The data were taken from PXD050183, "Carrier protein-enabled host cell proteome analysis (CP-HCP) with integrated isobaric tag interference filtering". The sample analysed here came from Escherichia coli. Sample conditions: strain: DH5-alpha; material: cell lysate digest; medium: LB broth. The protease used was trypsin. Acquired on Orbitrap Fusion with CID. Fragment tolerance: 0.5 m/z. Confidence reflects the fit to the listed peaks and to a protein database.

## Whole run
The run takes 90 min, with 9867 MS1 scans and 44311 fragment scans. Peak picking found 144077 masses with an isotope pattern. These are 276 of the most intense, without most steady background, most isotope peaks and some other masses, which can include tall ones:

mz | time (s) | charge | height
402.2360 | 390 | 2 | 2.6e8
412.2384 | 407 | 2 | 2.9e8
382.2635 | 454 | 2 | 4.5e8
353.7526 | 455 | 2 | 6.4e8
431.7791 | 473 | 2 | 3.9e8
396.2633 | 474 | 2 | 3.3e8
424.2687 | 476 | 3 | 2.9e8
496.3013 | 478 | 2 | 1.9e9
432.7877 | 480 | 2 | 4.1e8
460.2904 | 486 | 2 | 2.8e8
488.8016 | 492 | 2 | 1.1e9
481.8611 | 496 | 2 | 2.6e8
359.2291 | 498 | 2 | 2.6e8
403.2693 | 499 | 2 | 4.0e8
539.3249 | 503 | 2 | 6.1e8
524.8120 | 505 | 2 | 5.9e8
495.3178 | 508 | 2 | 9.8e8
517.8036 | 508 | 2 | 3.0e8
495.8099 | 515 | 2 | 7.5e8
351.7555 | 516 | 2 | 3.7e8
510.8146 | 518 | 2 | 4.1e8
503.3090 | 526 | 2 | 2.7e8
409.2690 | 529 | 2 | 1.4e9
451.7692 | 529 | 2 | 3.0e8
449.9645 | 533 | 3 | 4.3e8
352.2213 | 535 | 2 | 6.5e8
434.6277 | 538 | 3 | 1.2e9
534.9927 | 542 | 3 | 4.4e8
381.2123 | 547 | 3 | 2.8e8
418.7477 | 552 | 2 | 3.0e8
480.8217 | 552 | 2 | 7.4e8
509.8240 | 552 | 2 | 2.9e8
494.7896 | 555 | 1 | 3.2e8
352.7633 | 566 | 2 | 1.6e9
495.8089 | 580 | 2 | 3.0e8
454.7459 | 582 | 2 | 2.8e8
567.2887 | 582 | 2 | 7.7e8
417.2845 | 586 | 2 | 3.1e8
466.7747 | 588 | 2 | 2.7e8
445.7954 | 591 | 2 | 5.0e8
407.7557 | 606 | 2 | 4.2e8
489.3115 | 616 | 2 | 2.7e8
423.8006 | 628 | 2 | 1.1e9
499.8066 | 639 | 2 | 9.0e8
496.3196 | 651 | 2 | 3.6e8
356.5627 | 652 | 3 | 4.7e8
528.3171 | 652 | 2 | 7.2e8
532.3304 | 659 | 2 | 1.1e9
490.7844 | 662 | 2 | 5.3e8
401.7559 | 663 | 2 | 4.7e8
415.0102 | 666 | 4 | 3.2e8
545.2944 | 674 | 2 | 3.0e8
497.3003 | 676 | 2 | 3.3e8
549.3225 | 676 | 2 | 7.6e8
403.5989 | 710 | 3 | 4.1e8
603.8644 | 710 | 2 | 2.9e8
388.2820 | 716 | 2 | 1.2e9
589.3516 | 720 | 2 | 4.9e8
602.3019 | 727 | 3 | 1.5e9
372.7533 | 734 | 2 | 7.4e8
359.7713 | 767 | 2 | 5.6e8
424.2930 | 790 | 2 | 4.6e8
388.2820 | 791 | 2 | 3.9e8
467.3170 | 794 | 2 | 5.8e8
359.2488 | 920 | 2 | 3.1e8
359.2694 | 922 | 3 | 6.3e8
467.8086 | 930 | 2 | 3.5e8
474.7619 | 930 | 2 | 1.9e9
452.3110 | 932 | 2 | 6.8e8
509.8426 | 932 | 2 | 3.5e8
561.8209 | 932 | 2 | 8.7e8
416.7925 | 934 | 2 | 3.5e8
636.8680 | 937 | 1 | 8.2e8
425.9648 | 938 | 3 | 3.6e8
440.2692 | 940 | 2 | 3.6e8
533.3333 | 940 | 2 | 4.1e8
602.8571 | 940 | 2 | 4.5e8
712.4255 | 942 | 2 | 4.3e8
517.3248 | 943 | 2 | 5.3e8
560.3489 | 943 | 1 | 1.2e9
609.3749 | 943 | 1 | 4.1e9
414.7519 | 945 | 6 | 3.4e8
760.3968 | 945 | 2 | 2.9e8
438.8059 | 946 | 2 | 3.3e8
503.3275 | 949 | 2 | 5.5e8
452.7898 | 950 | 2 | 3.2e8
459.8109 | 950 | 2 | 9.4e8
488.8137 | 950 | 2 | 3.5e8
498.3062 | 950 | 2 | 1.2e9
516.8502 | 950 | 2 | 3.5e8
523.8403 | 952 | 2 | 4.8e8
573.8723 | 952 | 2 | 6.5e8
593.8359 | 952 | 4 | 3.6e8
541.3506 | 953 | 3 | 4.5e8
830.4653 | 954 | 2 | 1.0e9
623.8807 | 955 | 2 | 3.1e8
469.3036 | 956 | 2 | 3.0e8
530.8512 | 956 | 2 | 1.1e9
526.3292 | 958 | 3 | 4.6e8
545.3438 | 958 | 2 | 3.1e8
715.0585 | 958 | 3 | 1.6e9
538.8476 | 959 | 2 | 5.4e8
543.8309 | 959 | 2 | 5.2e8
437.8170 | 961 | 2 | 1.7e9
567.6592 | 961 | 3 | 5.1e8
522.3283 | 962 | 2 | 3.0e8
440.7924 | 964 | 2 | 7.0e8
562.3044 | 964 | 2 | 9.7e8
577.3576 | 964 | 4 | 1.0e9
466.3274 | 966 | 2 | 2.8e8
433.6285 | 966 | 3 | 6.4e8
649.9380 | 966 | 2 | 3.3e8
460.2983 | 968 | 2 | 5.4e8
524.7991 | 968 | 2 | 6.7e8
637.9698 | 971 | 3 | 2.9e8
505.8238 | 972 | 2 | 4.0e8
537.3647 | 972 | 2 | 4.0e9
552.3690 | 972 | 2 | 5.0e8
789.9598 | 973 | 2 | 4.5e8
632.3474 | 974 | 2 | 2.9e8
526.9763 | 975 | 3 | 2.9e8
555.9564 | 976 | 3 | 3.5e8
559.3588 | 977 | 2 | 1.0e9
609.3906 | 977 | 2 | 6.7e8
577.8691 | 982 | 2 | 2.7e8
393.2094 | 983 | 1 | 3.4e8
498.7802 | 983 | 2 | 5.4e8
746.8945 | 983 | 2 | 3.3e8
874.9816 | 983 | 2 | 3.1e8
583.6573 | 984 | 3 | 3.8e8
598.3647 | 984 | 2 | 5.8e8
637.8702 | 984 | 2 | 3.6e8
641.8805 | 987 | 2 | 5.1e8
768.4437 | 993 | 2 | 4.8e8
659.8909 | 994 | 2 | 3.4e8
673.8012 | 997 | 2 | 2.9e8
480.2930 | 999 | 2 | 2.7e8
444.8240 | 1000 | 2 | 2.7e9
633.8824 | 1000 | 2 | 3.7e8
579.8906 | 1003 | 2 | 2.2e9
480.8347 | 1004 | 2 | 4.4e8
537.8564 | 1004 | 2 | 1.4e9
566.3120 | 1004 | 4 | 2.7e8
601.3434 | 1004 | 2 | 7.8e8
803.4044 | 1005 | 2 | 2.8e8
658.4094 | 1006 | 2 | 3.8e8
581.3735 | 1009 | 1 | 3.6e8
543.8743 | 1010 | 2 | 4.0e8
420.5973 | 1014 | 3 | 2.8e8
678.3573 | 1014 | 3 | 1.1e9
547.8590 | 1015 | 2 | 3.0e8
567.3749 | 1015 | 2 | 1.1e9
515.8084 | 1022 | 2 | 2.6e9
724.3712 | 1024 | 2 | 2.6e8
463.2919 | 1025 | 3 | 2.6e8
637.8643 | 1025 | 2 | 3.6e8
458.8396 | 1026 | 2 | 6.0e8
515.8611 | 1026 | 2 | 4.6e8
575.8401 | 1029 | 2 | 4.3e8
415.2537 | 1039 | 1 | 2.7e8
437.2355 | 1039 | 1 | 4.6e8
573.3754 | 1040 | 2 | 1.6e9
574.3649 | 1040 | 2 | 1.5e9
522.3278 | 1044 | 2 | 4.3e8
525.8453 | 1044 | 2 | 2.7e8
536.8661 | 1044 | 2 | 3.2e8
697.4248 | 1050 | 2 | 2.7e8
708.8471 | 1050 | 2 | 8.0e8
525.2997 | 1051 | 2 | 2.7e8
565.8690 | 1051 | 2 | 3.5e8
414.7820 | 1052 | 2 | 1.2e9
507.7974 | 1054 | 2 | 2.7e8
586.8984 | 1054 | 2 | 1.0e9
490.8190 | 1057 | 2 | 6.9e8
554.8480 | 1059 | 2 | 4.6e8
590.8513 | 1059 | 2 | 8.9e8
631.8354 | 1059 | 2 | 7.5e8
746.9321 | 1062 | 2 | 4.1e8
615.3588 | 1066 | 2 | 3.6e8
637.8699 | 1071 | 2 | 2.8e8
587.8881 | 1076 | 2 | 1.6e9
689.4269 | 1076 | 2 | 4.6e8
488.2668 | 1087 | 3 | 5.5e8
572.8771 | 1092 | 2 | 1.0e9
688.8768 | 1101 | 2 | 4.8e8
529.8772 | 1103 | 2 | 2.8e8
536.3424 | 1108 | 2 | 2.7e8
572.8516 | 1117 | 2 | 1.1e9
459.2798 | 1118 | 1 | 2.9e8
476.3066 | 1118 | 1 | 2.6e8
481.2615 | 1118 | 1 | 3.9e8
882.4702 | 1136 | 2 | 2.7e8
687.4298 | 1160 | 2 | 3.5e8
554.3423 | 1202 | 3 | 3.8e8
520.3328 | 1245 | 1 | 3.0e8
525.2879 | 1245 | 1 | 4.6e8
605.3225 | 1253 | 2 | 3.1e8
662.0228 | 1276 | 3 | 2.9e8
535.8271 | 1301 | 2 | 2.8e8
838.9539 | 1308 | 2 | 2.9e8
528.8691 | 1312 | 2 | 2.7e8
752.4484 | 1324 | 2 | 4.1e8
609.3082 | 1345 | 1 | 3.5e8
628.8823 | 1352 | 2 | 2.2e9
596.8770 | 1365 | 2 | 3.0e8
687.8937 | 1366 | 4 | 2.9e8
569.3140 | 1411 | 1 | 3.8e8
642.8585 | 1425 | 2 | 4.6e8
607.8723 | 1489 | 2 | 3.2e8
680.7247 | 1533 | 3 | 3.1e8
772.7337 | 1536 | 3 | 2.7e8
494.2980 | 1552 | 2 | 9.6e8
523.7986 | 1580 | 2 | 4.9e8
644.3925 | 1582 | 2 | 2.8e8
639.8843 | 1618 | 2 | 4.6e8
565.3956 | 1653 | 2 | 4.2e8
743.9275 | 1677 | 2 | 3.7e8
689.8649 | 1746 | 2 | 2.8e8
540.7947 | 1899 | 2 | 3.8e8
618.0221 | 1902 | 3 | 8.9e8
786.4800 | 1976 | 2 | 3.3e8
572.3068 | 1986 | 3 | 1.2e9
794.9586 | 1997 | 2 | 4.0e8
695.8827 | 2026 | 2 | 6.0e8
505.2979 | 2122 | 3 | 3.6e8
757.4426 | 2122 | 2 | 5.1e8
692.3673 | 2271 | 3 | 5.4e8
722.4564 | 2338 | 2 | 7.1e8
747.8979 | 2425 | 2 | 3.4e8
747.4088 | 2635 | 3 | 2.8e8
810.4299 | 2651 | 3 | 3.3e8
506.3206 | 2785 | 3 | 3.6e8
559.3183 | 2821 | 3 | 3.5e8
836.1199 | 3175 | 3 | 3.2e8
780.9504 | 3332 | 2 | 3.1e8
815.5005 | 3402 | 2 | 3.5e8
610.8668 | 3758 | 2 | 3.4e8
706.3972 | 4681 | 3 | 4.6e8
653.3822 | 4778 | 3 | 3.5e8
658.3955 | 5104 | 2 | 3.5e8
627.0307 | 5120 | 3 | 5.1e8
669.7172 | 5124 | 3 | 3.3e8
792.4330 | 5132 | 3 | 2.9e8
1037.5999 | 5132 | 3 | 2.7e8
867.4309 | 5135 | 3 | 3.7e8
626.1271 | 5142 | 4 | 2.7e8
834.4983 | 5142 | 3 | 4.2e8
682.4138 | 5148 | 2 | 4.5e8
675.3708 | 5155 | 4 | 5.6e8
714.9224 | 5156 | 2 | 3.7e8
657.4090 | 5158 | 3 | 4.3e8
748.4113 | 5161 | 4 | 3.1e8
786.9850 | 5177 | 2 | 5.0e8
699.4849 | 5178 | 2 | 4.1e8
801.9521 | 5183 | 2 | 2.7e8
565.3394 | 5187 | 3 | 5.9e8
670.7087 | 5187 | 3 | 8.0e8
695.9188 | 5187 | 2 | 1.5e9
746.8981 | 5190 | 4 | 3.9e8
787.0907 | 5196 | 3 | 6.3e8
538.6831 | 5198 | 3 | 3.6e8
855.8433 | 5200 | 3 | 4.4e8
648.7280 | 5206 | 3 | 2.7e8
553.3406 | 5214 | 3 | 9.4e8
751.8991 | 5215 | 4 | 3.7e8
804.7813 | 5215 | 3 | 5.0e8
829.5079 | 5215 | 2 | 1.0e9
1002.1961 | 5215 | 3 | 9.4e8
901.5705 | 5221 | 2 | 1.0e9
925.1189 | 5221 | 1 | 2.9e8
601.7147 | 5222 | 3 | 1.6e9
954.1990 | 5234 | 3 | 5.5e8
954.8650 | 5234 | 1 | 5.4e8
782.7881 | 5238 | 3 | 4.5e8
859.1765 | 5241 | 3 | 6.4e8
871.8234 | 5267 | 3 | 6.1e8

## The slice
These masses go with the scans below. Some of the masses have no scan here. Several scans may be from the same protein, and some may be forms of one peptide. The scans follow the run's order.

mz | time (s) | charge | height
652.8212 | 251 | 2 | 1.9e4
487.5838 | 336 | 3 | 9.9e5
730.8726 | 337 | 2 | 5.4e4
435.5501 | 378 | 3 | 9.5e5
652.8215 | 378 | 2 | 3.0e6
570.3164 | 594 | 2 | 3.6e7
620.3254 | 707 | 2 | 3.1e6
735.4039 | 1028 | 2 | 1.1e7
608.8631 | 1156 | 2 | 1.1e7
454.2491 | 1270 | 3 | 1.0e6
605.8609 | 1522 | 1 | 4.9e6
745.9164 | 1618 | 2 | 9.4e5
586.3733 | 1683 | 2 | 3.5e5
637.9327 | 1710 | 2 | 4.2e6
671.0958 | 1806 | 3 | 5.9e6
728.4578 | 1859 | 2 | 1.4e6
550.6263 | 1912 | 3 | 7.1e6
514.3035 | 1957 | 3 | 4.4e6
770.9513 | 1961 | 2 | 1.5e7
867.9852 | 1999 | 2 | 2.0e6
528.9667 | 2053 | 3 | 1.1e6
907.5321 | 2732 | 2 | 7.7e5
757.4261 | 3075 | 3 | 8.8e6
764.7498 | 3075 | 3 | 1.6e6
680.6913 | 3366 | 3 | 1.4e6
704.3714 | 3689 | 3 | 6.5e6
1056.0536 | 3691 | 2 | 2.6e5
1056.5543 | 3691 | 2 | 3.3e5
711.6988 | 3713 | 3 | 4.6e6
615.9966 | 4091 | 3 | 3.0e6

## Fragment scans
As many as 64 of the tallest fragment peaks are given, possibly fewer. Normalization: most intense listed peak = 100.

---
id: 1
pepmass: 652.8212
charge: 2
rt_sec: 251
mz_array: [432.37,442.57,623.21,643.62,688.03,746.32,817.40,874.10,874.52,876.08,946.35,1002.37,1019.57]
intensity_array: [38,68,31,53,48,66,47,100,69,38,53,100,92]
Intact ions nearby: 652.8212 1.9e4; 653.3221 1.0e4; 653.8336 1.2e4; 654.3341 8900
Proposed sequence: (tmt)-EEEEQQQR
Match confidence: high, 99%
From: DNA-binding protein StpA (stpA, P0ACG2)
Explained peaks:
688.03	y5
817.40	y6
946.35	y7
746.32	b4
874.52	b5
1002.37	b6
643.62	precursor-H2O^2

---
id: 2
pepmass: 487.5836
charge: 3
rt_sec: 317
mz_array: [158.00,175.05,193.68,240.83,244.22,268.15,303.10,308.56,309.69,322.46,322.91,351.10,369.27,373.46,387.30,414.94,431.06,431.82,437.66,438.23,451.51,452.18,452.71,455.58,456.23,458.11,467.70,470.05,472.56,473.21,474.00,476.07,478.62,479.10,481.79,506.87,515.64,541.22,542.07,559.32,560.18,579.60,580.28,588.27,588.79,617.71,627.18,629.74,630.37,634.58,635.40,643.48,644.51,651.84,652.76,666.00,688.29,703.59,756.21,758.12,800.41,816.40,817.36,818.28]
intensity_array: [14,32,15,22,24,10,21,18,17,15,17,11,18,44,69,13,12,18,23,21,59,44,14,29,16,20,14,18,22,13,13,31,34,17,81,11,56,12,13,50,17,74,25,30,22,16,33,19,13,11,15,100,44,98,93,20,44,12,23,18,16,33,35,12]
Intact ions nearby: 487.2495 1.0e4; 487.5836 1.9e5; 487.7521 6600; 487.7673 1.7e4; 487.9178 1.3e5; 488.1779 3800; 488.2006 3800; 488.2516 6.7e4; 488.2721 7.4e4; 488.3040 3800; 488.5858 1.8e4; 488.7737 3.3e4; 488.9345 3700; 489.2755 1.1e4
Proposed sequence: (tmt)-REEEEQQQR
Match confidence: high, 99%
From: DNA-binding protein StpA (stpA, P0ACG2)
Explained peaks:
175.05	y1
303.10	y2
431.06	y3
559.32	y4
688.29	y5
817.36	y6
474.00	y7^2
193.68	b1^2
322.91	b3^2
387.30	b4^2
452.18	b5^2
515.64	b6^2
579.60	b7^2
481.79	precursor-H2O^3
560.18	y4 M+1
818.28	y6 M+1

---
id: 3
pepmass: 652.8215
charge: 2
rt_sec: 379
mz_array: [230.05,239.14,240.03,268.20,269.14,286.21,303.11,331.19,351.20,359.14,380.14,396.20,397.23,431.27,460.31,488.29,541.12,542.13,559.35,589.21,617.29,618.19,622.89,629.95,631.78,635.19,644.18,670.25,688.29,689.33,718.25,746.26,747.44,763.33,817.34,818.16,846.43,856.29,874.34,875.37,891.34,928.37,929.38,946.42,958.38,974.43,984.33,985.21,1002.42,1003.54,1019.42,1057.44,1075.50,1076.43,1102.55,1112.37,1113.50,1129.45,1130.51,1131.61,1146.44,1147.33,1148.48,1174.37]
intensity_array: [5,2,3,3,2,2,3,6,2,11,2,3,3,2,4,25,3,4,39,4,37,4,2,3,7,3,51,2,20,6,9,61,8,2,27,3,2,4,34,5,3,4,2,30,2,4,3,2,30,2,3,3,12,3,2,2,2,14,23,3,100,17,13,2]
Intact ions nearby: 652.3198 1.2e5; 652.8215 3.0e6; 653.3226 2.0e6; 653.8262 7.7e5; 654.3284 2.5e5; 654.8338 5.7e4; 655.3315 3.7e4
The same precursor as scan 1, but 2 min later. Recurring here: that scan's b4, b5, b6, y5, y6 and y7.
Proposed sequence: (tmt)-EEEEQQQR
Match confidence: high, 99%
From: DNA-binding protein StpA (stpA, P0ACG2)
Explained peaks:
303.11	y2
431.27	y3
559.35	y4
688.29	y5
817.34	y6
946.42	y7
359.14	b1
488.29	b2
617.29	b3
746.26	b4
874.34	b5
1002.42	b6
1130.51	b7
286.21	y2-NH3
670.25	y5-H2O
928.37	y7-H2O
856.29	b5-H2O
984.33	b6-H2O
1113.50	b7-NH3
331.19	a1
460.31	a2
589.21	a3
718.25	a4
846.43	a5
974.43	a6
644.18	precursor-H2O^2
618.19	b3 M+1
689.33	y5 M+1
747.44	b4 M+1
818.16	y6 M+1
875.37	b5 M+1
985.21	b6-H2O M+1
1003.54	b6 M+1
1131.61	b7 M+1

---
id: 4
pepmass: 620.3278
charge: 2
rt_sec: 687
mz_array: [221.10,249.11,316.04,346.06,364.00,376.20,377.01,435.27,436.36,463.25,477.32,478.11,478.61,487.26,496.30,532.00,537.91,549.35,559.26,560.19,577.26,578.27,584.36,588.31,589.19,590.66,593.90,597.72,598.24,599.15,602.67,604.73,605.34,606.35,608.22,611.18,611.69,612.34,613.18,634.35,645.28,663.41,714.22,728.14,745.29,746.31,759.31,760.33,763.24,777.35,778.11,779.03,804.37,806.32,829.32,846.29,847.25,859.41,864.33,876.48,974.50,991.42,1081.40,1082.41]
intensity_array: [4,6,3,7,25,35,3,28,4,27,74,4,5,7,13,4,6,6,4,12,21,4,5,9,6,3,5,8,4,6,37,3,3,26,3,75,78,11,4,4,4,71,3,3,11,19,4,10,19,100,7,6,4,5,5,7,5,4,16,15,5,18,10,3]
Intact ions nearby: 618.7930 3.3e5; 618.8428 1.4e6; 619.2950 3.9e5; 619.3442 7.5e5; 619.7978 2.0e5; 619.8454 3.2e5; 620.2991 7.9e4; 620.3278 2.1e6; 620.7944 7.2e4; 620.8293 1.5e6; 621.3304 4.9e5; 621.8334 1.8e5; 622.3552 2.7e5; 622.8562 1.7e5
Proposed sequence: FTDVNGETK(tmt)
Match confidence: high, 99%
From: DNA-binding protein StpA (stpA, P0ACG2)
Explained peaks:
376.20	y1
477.32	y2
606.35	y3
663.41	y4
777.35	y5
876.48	y6
991.42	y7
496.30	y7^2
249.11	b2
364.00	b3
463.25	b4
577.26	b5
634.35	b6
763.24	b7
864.33	b8
588.31	y3-H2O
645.28	y4-H2O
759.31	y5-H2O
760.33	y5-NH3
859.41	y6-NH3
974.50	y7-NH3
346.06	b3-H2O
559.26	b5-H2O
560.19	b5-NH3
745.29	b7-H2O
746.31	b7-NH3
846.29	b8-H2O
221.10	a2
611.69	precursor-H2O^2
377.01	y1 M+1
578.27	b5 M+1

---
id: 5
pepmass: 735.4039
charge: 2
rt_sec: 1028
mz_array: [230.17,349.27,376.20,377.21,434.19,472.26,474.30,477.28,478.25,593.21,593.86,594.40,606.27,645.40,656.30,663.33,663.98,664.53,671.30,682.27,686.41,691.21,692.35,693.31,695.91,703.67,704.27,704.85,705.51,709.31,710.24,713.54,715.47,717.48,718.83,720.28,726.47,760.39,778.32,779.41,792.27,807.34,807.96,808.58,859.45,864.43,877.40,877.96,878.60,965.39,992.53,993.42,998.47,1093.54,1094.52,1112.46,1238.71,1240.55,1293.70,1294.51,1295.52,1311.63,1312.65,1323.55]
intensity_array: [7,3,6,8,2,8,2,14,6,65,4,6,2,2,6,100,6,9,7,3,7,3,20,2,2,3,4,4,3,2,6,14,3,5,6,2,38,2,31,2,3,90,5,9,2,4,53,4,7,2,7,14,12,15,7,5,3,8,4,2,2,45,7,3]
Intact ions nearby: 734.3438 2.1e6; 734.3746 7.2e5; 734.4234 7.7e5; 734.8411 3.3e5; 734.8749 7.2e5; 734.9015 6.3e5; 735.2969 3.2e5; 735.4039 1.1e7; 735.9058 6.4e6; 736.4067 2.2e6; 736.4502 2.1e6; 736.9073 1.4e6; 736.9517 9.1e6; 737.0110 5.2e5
Relative to scan 4, this peptide measures about 230.15 Da heavier. Recurring here: scan 4's y1, y2, y3 and y4. Shifted by that mass: scan 4's b5 to 807.34, b6 to 864.43, b7 to 993.42, b8 to 1094.52.
Proposed sequence: (tmt)-FTDVN(deam)GETK(tmt)
Match confidence: high, 99%
From: DNA-binding protein StpA (stpA, P0ACG2)
Explained peaks:
376.20	y1
477.28	y2
606.27	y3
663.33	y4
778.32	y5
877.40	y6
992.53	y7
1093.54	y8
377.21	b1
478.25	b2
593.21	b3
692.35	b4
807.34	b5
864.43	b6
993.42	b7
1094.52	b8
645.40	y4-H2O
760.39	y5-H2O
859.45	y6-H2O
349.27	a1
965.39	a7
726.47	precursor-H2O^2
693.31	b4 M+1

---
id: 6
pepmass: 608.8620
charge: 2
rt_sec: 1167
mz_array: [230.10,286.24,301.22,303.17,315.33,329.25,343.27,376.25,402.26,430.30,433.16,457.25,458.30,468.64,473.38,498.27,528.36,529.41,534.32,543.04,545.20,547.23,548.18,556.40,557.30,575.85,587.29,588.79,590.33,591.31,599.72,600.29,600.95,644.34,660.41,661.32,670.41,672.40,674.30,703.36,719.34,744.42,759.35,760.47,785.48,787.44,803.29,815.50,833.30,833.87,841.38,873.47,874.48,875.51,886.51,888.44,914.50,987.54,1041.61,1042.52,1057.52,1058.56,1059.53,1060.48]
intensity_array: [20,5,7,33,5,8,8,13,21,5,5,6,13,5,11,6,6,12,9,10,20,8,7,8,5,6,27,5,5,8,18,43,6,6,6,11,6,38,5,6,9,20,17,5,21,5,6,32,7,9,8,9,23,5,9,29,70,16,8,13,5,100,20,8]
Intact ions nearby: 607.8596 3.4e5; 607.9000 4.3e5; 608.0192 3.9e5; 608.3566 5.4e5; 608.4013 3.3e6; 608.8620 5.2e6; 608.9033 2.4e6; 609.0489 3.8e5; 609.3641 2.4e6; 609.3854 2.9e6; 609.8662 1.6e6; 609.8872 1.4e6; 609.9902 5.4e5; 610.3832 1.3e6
Proposed sequence: (tmt)-VTLEIEQR
Match confidence: high, 99%
From: Intermembrane phospholipid transport system binding protein MlaD (mlaD, P64605)
Explained peaks:
303.17	y2
545.20	y4
674.30	y5
787.44	y6
888.44	y7
329.25	b1
430.30	b2
672.40	b4
785.48	b5
914.50	b6
1042.52	b7
301.22	a1
402.26	a2
644.34	a4
886.51	a6
600.29	precursor-H2O^2

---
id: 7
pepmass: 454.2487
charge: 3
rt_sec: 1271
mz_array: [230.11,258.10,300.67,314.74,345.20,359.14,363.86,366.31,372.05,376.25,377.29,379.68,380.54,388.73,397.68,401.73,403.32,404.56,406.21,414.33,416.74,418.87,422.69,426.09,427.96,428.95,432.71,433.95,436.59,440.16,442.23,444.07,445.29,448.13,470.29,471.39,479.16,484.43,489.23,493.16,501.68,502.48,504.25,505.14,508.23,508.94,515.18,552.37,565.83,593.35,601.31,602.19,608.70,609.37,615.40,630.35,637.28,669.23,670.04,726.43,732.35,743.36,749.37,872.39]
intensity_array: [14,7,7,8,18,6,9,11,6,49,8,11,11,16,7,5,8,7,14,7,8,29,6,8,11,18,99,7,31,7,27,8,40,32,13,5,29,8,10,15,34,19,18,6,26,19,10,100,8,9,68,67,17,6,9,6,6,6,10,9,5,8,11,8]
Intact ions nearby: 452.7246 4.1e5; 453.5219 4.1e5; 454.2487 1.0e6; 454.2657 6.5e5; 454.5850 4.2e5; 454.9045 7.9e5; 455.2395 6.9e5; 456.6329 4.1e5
Proposed sequence: no reliable match

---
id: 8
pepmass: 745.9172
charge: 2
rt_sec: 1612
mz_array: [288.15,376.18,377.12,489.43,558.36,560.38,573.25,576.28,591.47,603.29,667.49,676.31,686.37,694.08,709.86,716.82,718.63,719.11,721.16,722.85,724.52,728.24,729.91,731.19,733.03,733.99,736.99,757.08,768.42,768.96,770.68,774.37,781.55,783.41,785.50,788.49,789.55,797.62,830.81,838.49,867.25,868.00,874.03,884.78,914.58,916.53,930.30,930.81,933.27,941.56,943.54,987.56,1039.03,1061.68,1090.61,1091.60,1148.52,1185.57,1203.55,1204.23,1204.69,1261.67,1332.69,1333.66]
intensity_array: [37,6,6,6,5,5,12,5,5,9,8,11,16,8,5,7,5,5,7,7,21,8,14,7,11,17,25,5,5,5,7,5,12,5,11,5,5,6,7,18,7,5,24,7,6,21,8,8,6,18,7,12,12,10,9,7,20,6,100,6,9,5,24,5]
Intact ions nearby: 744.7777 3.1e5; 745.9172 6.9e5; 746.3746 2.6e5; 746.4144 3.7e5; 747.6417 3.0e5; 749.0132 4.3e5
Proposed sequence: (tmt)-LSGAQVMATDLR
Match confidence: high, 99%
From: UDP-N-acetylglucosamine 1-carboxyvinyltransferase (murA, P0A749)
Explained peaks:
288.15	y2
1061.68	y10
1148.52	y11
558.36	b4
686.37	b5
785.50	b6
916.53	b7
987.56	b8
1203.55	b10
768.42	b6-NH3
1185.57	b10-H2O
736.99	precursor-H2O^2

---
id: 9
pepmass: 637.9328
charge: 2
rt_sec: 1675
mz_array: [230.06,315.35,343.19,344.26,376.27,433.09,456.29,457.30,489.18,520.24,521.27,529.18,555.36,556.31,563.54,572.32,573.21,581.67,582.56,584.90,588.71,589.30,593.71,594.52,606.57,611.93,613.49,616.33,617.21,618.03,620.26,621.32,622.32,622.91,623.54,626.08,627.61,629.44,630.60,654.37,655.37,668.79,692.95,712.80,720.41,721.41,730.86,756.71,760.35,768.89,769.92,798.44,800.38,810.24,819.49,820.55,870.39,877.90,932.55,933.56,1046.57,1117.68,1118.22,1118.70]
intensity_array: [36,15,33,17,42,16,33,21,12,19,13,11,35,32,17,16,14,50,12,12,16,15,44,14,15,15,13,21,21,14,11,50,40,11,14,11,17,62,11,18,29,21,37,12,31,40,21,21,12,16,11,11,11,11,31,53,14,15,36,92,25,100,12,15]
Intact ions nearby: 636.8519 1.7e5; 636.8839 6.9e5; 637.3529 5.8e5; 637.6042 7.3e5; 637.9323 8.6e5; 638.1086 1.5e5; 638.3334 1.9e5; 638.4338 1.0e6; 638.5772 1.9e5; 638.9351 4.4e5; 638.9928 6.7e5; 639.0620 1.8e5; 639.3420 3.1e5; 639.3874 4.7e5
Proposed sequence: (tmt)-IIVVTSGK(tmt)
Match confidence: high, 99%
From: Septum site-determining protein MinD (minD, P0AEZ5)
Explained peaks:
376.27	y1
520.24	y3
621.32	y4
720.41	y5
819.49	y6
932.55	y7
343.19	b1
456.29	b2
555.36	b3
654.37	b4

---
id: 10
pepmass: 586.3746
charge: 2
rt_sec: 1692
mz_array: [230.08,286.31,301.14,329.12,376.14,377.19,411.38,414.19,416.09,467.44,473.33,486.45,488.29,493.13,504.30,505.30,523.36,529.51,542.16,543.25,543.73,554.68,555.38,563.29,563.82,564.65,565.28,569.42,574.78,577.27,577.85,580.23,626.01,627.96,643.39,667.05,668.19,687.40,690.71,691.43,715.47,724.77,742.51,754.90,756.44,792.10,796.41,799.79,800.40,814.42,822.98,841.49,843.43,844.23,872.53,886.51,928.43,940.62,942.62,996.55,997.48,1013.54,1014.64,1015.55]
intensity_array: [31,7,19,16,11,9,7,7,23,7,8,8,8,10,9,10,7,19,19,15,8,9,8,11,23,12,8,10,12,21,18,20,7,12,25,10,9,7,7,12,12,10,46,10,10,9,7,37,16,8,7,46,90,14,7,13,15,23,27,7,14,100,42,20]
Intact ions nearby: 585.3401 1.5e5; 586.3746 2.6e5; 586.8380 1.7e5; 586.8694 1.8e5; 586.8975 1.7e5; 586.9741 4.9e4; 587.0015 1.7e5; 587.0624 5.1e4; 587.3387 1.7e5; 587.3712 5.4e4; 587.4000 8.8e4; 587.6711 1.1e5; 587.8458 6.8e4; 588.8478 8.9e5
Proposed sequence: (tmt)-VSIGGVVVGR
Match confidence: high, 99%
From: Intermembrane phospholipid transport system binding protein MlaD (mlaD, P64605)
Explained peaks:
756.44	y8
843.43	y9
329.12	b1
416.09	b2
742.51	b6
841.49	b7
940.62	b8
997.48	b9
301.14	a1
529.51	b3 or y5
643.39	y7 or b5
577.27	precursor-H2O^2
844.23	y9 M+1

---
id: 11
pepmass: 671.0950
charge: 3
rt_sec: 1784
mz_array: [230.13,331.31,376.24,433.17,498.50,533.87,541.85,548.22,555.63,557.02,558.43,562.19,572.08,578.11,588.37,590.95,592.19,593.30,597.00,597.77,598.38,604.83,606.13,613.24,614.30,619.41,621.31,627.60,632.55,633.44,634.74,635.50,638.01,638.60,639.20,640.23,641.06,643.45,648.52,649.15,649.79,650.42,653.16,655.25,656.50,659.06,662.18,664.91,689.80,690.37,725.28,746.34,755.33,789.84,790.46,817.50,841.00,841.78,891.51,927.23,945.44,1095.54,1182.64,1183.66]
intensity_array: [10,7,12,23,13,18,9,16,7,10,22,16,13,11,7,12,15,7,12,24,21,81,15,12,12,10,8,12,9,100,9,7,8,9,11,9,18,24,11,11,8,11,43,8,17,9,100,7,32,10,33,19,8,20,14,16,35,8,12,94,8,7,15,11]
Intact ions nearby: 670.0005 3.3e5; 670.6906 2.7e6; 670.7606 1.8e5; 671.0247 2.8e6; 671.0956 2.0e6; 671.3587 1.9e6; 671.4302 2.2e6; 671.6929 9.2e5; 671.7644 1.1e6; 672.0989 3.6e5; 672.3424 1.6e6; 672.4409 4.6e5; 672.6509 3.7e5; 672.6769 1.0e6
Proposed sequence: (tmt)-TPK(tmt)PIAQALAEGK(tmt)
Match confidence: high, 99%
From: DNA-binding protein StpA (stpA, P0ACG2)
Explained peaks:
376.24	y1
433.17	y2
562.19	y3
746.34	y5
817.50	y6
945.44	y7
841.00	y12^2
331.31	b1
498.50	b5^2
533.87	b6^2
597.77	b7^2
633.44	b8^2
689.80	b9^2
725.28	b10^2
789.84	b11^2
604.83	y10-H2O^2
664.91	precursor-H2O^3

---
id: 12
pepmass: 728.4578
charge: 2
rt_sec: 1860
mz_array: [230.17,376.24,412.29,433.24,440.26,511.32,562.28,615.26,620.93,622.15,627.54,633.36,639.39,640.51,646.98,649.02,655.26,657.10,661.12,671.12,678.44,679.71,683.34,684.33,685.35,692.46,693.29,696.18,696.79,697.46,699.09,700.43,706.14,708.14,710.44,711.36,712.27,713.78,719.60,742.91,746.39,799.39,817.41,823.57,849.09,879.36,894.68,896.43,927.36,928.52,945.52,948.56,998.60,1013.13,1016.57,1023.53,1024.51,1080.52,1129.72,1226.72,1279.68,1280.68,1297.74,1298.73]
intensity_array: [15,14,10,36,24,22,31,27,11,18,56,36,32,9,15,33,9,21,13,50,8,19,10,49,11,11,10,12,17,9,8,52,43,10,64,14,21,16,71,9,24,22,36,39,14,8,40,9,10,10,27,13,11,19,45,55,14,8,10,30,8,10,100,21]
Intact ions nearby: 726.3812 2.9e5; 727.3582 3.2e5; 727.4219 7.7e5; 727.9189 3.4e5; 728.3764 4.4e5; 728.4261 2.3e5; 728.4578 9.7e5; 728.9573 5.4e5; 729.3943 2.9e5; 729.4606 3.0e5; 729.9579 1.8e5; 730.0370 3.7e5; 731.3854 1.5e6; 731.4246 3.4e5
Compared with scan 11, the neutral mass is about 555.36 Da lighter. Recurring here: that scan's y1, y2, y3, y5, y6 and y7.
Proposed sequence: (tmt)-PIAQALAEGK(tmt)
Match confidence: high, 99%
From: DNA-binding protein StpA (stpA, P0ACG2)
Explained peaks:
376.24	y1
433.24	y2
562.28	y3
633.36	y4
746.39	y5
817.41	y6
945.52	y7
1016.57	y8
1129.72	y9
440.26	b2
511.32	b3
639.39	b4
710.44	b5
823.57	b6
894.68	b7
1023.53	b8
1080.52	b9
928.52	y7-NH3
998.60	y8-H2O
692.46	b5-H2O
412.29	a2
719.60	precursor-H2O^2
640.51	b4 M+1
711.36	b5 M+1
1024.51	b8 M+1

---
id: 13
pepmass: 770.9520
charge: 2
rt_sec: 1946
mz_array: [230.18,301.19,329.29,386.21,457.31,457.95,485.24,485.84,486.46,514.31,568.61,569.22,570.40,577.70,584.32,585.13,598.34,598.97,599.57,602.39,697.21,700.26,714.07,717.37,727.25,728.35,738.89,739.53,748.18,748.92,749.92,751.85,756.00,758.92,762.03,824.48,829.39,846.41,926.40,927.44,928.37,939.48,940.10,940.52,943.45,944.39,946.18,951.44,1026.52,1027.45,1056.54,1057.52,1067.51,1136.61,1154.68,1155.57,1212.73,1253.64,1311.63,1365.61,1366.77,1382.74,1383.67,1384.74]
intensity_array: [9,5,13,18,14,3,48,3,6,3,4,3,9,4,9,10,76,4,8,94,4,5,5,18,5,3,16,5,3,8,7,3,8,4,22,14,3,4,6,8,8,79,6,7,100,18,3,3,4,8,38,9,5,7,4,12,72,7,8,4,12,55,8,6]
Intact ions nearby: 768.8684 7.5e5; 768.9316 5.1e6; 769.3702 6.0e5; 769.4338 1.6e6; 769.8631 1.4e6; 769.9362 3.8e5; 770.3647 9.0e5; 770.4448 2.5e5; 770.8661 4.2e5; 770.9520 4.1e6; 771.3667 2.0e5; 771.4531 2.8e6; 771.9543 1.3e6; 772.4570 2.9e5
Proposed sequence: (tmt)-VGVIPEDQSVLR
Match confidence: high, 99%
From: Septum site-determining protein MinD (minD, P0AEZ5)
Explained peaks:
602.39	y5
717.37	y6
846.41	y7
943.45	y8
1056.54	y9
1155.57	y10
1212.73	y11
329.29	b1
386.21	b2
485.24	b3
598.34	b4
824.48	b6
939.48	b7
1067.51	b8
1154.68	b9
1253.64	b10
1366.77	b11
584.32	y5-H2O
700.26	y6-NH3
829.39	y7-NH3
926.40	y8-NH3
1136.61	b9-H2O
301.19	a1
457.31	a3
570.40	a4
762.03	precursor-H2O^2
944.39	y8 M+1
1057.52	y9 M+1

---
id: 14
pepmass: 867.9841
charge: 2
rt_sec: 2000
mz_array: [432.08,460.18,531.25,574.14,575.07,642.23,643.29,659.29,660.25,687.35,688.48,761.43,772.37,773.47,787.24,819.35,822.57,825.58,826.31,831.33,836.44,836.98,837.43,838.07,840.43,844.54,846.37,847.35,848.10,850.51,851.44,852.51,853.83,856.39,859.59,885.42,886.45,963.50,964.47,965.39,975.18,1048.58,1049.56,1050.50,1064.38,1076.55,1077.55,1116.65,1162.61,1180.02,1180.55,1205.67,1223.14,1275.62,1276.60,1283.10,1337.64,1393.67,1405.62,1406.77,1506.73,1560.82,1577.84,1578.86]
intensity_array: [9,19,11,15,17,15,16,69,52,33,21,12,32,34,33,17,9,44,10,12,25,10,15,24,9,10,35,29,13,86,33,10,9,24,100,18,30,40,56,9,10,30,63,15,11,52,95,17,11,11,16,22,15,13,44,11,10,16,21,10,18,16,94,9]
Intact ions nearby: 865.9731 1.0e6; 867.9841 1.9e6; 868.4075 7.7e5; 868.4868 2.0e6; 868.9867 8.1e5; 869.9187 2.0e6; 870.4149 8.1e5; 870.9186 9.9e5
Proposed sequence: (tmt)-TENLYILPASQTR
Match confidence: high, 99%
From: Septum site-determining protein MinD (minD, P0AEZ5)
Explained peaks:
659.29	y6
772.37	y7
885.42	y8
1048.58	y9
1275.62	y11
460.18	b2
574.14	b3
687.35	b4
850.51	b5
963.50	b6
1076.55	b7
1560.82	b12
851.44	b5 M+1

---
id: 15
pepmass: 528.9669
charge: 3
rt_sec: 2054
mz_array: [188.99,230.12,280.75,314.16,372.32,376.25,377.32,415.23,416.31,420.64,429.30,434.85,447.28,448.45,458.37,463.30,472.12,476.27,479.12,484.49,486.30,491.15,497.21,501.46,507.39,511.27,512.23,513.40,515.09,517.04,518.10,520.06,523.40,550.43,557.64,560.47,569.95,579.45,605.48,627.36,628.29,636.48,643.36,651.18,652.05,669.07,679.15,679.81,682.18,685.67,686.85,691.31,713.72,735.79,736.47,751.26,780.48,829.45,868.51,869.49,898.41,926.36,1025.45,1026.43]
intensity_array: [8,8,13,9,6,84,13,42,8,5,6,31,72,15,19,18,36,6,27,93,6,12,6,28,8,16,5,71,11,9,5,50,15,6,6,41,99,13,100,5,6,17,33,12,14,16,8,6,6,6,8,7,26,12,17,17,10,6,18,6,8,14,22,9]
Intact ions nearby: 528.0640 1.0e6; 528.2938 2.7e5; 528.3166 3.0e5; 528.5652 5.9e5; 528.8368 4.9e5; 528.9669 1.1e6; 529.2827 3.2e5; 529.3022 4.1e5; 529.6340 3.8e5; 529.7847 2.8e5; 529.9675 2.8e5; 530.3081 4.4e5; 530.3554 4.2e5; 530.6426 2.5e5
Proposed sequence: NAQPDTLDAVLAK(tmt)
Match confidence: high, 99%
From: UDP-N-acetylglucosamine 1-carboxyvinyltransferase (murA, P0A749)
Explained peaks:
376.25	y1
447.28	y2
560.47	y3
280.75	y3^2
636.48	y10^2
735.79	y12^2
926.36	b9
1025.45	b10
513.40	b10^2
569.95	b11^2
605.48	b12^2
429.30	y2-H2O
314.16	b3 or b6^2
377.32	y1 M+1
448.45	y2 M+1
1026.43	b10 M+1

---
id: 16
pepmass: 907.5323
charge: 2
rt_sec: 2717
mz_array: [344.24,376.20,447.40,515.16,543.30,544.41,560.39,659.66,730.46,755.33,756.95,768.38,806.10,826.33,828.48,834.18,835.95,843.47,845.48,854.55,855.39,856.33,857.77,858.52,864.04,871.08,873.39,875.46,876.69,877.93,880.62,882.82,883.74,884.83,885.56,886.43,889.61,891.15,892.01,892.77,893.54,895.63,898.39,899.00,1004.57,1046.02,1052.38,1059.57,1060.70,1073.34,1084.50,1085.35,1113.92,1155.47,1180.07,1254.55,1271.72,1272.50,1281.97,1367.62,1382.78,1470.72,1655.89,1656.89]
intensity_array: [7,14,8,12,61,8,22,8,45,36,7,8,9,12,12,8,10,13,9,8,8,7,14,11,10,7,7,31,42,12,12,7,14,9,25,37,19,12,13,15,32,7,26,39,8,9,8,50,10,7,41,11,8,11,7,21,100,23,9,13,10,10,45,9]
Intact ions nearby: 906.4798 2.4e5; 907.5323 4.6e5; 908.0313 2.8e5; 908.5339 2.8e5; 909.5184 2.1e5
Against scan 15, this peptide measures about 229.17 Da heavier. The peaks in common include that scan's y1, y2 and y3. Shifted by that mass: scan 15's b9 to 1155.47, b10 to 1254.55.
Proposed sequence: (tmt)-NAQPDTLDAVLAK(tmt)
Match confidence: high, 99%
From: UDP-N-acetylglucosamine 1-carboxyvinyltransferase (murA, P0A749)
Explained peaks:
376.20	y1
447.40	y2
560.39	y3
730.46	y5
845.48	y6
1059.57	y8
1271.72	y10
1470.72	y12
344.24	b1
543.30	b3
755.33	b5
1084.50	b8
1155.47	b9
1254.55	b10
1367.62	b11
828.48	y6-NH3
1382.78	y11-NH3
515.16	a3
898.39	precursor-H2O^2
544.41	b3 M+1
1060.70	y8 M+1
1085.35	b8 M+1

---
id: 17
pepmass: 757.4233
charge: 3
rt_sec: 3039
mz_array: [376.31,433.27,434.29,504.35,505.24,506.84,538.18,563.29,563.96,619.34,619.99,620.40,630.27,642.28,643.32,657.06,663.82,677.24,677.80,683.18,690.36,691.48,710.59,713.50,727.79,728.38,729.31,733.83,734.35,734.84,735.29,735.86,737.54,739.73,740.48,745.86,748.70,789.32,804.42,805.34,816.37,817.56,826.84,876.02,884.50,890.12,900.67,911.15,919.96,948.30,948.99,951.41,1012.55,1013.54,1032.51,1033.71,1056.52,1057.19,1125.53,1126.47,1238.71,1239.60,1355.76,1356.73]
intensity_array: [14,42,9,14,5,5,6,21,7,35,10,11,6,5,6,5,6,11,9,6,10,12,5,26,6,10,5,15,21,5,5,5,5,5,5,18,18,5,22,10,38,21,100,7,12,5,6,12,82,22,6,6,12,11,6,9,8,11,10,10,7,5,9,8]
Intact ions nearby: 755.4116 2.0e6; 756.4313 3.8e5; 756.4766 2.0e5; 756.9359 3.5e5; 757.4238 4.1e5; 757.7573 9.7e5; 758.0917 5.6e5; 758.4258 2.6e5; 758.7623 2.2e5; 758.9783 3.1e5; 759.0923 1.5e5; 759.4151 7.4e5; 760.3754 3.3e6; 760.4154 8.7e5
Proposed sequence: (tmt)-ASNQGEPVILDINADAGK(tmt)
Match confidence: high, 99%
From: Septum site-determining protein MinD (minD, P0AEZ5)
Explained peaks:
376.31	y1
433.27	y2
504.35	y3
619.34	y4
690.36	y5
804.42	y6
1032.51	y8
728.38	y12^2
630.27	b4
816.37	b6
1012.55	b8
1125.53	b9
563.29	b9^2
1238.71	b10
619.99	b10^2
677.24	b11^2
734.35	b12^2
826.84	b14^2
919.96	b16^2
948.30	b17^2
434.29	y2 M+1
505.24	y3 M+1
805.34	y6 M+1
817.56	b6 M+1
1239.60	b10 M+1

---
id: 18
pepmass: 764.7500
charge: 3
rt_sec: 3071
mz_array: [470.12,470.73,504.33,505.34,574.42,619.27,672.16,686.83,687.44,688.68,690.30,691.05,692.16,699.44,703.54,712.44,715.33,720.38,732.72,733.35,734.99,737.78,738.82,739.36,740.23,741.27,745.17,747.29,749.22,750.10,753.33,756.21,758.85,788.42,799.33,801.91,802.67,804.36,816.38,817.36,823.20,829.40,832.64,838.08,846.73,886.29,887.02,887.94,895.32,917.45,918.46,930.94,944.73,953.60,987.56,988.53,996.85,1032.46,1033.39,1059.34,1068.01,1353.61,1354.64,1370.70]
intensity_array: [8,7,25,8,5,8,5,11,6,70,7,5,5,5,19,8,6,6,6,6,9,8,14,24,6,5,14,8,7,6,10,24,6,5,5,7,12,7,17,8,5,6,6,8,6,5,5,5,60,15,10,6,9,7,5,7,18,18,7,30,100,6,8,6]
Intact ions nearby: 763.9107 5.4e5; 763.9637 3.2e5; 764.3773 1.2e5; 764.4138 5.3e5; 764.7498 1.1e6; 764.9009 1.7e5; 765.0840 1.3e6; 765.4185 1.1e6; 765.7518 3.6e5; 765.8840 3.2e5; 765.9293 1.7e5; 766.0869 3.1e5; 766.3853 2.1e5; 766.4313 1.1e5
Proposed sequence: (tmt)-ASNQGEPVILDINADAGK(tmt) plus a sodium ion in place of a proton (+21.982 Da), site not determined
Match confidence: low, 40%
From: Septum site-determining protein MinD (minD, P0AEZ5), if the peptide is right
Explained peaks:
504.33	y3
619.27	y4
804.36	y6
917.45	y7
739.36	y12^2
996.85	y17^2
687.44	b5
816.38	b6
688.68	b11^2
745.17	b12^2
801.91	b13^2
799.33	b6-NH3
895.32	b15^2 or b7-H2O
505.34	y3 M+1
817.36	b6 M+1
918.46	y7 M+1

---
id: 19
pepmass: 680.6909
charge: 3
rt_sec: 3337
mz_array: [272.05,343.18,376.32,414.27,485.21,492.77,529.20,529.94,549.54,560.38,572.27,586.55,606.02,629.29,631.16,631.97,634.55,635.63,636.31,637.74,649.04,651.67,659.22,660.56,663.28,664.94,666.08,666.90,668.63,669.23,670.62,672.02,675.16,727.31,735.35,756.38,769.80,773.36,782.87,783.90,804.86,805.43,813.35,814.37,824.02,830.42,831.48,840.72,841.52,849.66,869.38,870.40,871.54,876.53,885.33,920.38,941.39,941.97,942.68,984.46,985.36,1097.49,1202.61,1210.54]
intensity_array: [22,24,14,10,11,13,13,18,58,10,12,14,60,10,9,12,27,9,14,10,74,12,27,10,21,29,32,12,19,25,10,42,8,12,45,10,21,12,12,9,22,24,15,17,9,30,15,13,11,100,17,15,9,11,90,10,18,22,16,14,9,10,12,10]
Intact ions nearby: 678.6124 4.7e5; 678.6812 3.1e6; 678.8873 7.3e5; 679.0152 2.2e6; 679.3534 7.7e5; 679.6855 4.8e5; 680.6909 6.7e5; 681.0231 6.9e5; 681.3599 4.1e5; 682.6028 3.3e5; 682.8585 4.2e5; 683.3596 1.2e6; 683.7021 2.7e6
Proposed sequence: (tmt)-DGINPEELLGNSSAAAPR
Match confidence: high, 99%
From: DNA-binding protein StpA (stpA, P0ACG2)
Explained peaks:
272.05	y2
343.18	y3
414.27	y4
485.21	y5
572.27	y6
659.22	y7
773.36	y8
830.42	y9
529.20	y11^2
629.29	b4
984.46	b7
1097.49	b8
1210.54	b9
606.02	b9^2
634.55	b10^2
735.35	b12^2
849.66	b15^2
885.33	b16^2
831.48	y9 M+1
985.36	b7 M+1

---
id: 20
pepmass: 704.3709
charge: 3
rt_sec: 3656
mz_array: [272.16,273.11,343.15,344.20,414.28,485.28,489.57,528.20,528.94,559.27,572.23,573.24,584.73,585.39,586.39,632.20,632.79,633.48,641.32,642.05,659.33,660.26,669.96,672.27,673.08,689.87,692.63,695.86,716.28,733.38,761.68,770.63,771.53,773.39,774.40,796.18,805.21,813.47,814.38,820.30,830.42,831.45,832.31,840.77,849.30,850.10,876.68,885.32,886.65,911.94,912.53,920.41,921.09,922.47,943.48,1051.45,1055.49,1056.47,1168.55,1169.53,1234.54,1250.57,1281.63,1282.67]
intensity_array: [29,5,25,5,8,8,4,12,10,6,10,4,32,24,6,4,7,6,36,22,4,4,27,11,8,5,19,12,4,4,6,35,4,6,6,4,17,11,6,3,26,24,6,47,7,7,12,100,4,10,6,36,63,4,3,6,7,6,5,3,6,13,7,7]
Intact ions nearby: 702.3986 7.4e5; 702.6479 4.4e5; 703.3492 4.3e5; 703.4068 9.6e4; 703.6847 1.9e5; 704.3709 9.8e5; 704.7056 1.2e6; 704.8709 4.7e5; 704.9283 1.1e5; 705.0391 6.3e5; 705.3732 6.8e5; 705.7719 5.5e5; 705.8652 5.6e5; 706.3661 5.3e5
Compared with scan 19, the neutral mass is about 71.04 Da heavier. Recurring here: that scan's y3, y4, y5, y6, y7, y8, y9 and y11^2. Shifted by that mass, divided by the ion's charge: scan 19's b7 to 1055.49 (b8 here), b8 to 1168.55 (b9 here), b9 to 1281.63 (b10 here), b9^2 to 641.32 (b10^2 here), b10^2 to 669.96 (b11^2 here).
Proposed sequence: (tmt)-ADGINPEELLGNSSAAAPR
Match confidence: high, 99%
From: DNA-binding protein StpA (stpA, P0ACG2)
Explained peaks:
272.16	y2
343.15	y3
414.28	y4
485.28	y5
572.23	y6
659.33	y7
773.39	y8
830.42	y9
943.48	y10
528.94	y11^2
1055.49	b8
1168.55	b9
584.73	b9^2
1281.63	b10
641.32	b10^2
669.96	b11^2
770.63	b13^2
885.32	b16^2
920.41	b17^2
805.21	b14-H2O^2
840.77	b15-H2O^2
672.27	a5
911.94	b17-H2O^2 or b17-NH3^2
573.24	y6 M+1
1169.53	b9 M+1
1282.67	b10 M+1

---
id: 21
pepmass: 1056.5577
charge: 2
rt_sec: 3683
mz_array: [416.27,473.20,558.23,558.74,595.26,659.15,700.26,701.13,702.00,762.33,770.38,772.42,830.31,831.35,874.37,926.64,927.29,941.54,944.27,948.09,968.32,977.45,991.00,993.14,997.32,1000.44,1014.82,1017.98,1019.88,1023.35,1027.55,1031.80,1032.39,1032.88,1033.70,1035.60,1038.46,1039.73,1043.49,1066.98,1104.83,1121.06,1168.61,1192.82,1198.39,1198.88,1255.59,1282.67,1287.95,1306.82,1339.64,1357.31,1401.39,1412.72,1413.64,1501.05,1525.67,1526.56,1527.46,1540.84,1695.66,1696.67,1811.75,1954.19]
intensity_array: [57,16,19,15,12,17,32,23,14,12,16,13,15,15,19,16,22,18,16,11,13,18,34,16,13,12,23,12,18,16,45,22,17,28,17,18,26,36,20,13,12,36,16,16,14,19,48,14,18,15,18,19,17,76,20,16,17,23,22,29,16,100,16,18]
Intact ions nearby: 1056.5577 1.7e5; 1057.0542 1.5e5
Proposed sequence: (tmt)-ADGINPEELLGN(deam)SSAAAPR
Match confidence: very low, 25%
From: DNA-binding protein StpA (stpA, P0ACG2), if the peptide is right
Explained peaks:
659.15	y7
944.27	y10
1412.72	y14
1526.56	y15
1696.67	y17
1811.75	y18
416.27	b2
473.20	b3
700.26	b5
1168.61	b9
1540.84	b13
1038.46	b8-NH3
558.23	a4
1027.55	a8
1413.64	y14 M+1
1527.46	y15 M+1

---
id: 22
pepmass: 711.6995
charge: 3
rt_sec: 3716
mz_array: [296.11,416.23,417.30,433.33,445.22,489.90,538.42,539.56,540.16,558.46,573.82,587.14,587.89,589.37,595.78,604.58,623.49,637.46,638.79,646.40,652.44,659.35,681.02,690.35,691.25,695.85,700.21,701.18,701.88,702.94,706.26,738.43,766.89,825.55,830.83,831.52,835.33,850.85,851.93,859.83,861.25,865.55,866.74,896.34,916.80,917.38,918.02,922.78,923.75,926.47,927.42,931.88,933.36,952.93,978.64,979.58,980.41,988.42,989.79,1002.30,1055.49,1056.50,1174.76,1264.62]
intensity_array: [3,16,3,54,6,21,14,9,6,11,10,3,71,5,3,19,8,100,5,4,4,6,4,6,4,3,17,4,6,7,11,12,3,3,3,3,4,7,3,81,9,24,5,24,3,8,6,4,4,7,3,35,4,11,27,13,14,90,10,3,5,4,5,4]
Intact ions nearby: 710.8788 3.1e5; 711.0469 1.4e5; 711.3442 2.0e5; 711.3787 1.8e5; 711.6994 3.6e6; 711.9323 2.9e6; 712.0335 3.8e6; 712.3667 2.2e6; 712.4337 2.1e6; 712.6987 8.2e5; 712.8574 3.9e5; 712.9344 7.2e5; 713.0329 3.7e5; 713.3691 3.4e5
Proposed sequence: no confident match

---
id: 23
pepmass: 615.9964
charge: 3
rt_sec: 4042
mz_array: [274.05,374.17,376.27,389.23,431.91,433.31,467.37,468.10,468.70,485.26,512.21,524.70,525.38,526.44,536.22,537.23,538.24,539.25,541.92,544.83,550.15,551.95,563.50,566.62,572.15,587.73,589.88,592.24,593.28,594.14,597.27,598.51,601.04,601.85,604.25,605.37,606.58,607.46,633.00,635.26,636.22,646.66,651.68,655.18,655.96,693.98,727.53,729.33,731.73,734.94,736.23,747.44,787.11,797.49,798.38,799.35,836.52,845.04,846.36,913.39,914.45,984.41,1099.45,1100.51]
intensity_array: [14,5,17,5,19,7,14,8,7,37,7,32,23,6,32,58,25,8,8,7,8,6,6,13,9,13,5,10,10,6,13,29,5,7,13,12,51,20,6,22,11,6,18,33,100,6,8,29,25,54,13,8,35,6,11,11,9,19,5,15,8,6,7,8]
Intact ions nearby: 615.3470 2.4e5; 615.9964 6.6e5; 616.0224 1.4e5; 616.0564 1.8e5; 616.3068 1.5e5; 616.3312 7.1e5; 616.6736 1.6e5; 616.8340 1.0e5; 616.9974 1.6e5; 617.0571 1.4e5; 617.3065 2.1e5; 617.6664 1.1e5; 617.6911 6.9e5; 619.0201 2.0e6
Proposed sequence: (tmt)-HGIPIDADYVFDVR
Match confidence: high, 99%
From: RNase adapter protein RapZ (rapZ, P0A896)
Explained peaks:
274.05	y2
389.23	y3
536.22	y4
635.26	y5
798.38	y6
913.39	y7
984.41	y8
1099.45	y9
550.15	y9^2
655.18	y11^2
537.23	b3
747.44	b5
374.17	b5^2
431.91	b6^2
467.37	b7^2
524.70	b8^2
655.96	b10^2
787.11	b12^2
836.52	b13^2
597.27	b9-H2O^2
606.58	b9^2 or y10^2
729.33	b11^2 or b5-H2O
538.24	b3 M+1
636.22	y5 M+1
914.45	y7 M+1

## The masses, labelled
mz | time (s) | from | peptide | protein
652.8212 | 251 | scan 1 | (tmt)-EEEEQQQR | stpA
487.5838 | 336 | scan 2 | (tmt)-REEEEQQQR | stpA
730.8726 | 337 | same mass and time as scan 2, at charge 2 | (tmt)-REEEEQQQR | stpA
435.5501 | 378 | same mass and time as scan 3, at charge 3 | (tmt)-EEEEQQQR | stpA
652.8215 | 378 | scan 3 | (tmt)-EEEEQQQR | stpA
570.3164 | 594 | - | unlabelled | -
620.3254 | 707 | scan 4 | FTDVNGETK(tmt) | stpA
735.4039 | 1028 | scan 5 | (tmt)-FTDVN(deam)GETK(tmt) | stpA
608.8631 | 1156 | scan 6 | (tmt)-VTLEIEQR | mlaD
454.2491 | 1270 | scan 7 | unlabelled | -
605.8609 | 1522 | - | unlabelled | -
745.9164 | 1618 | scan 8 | (tmt)-LSGAQVMATDLR | murA
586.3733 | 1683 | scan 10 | (tmt)-VSIGGVVVGR | mlaD
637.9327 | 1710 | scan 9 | (tmt)-IIVVTSGK(tmt) | minD
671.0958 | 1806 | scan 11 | (tmt)-TPK(tmt)PIAQALAEGK(tmt) | stpA
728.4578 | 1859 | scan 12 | (tmt)-PIAQALAEGK(tmt) | stpA
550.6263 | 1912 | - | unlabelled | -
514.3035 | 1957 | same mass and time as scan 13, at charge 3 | (tmt)-VGVIPEDQSVLR | minD
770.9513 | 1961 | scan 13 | (tmt)-VGVIPEDQSVLR | minD
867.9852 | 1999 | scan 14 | (tmt)-TENLYILPASQTR | minD
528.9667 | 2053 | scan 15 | NAQPDTLDAVLAK(tmt) | murA
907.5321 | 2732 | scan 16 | (tmt)-NAQPDTLDAVLAK(tmt) | murA
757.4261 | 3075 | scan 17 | (tmt)-ASNQGEPVILDINADAGK(tmt) | minD
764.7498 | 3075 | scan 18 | (tmt)-ASNQGEPVILDINADAGK(tmt) + a sodium ion in place of a proton (+21.982 Da) (site open) (only a guess) | minD, if the peptide is right
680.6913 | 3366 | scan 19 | (tmt)-DGINPEELLGNSSAAAPR | stpA
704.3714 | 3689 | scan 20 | (tmt)-ADGINPEELLGNSSAAAPR | stpA
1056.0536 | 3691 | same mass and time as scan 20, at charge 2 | (tmt)-ADGINPEELLGNSSAAAPR | stpA
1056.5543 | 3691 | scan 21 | (tmt)-ADGINPEELLGN(deam)SSAAAPR (only a guess) | stpA, if the peptide is right
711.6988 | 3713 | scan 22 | unlabelled | -
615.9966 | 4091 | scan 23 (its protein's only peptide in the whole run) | (tmt)-HGIPIDADYVFDVR | rapZ (rests on one peptide)

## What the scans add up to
- Scans 1, 2, 3, 4, 5, 11, 12, 19 and 20: 7 peptides of DNA-binding protein StpA (stpA, P0ACG2). These scans cover residues 41-49, 67-85, 99-107 and 115-127 of its 134 residues. Scan 21 may belong here too.
- Scans 6 and 10: 2 peptides of Intermembrane phospholipid transport system binding protein MlaD (mlaD, P64605). These scans cover residues 58-67 and 82-89 of its 183 residues.
- Scans 8, 15 and 16: 2 peptides of UDP-N-acetylglucosamine 1-carboxyvinyltransferase (murA, P0A749). These scans cover residues 253-265 and 360-371 of its 419 residues.
- Scans 9, 13, 14 and 17: 4 peptides of Septum site-determining protein MinD (minD, P0AEZ5). These scans cover residues 4-11, 80-92 and 208-237 of its 270 residues. Scan 18 may belong here too.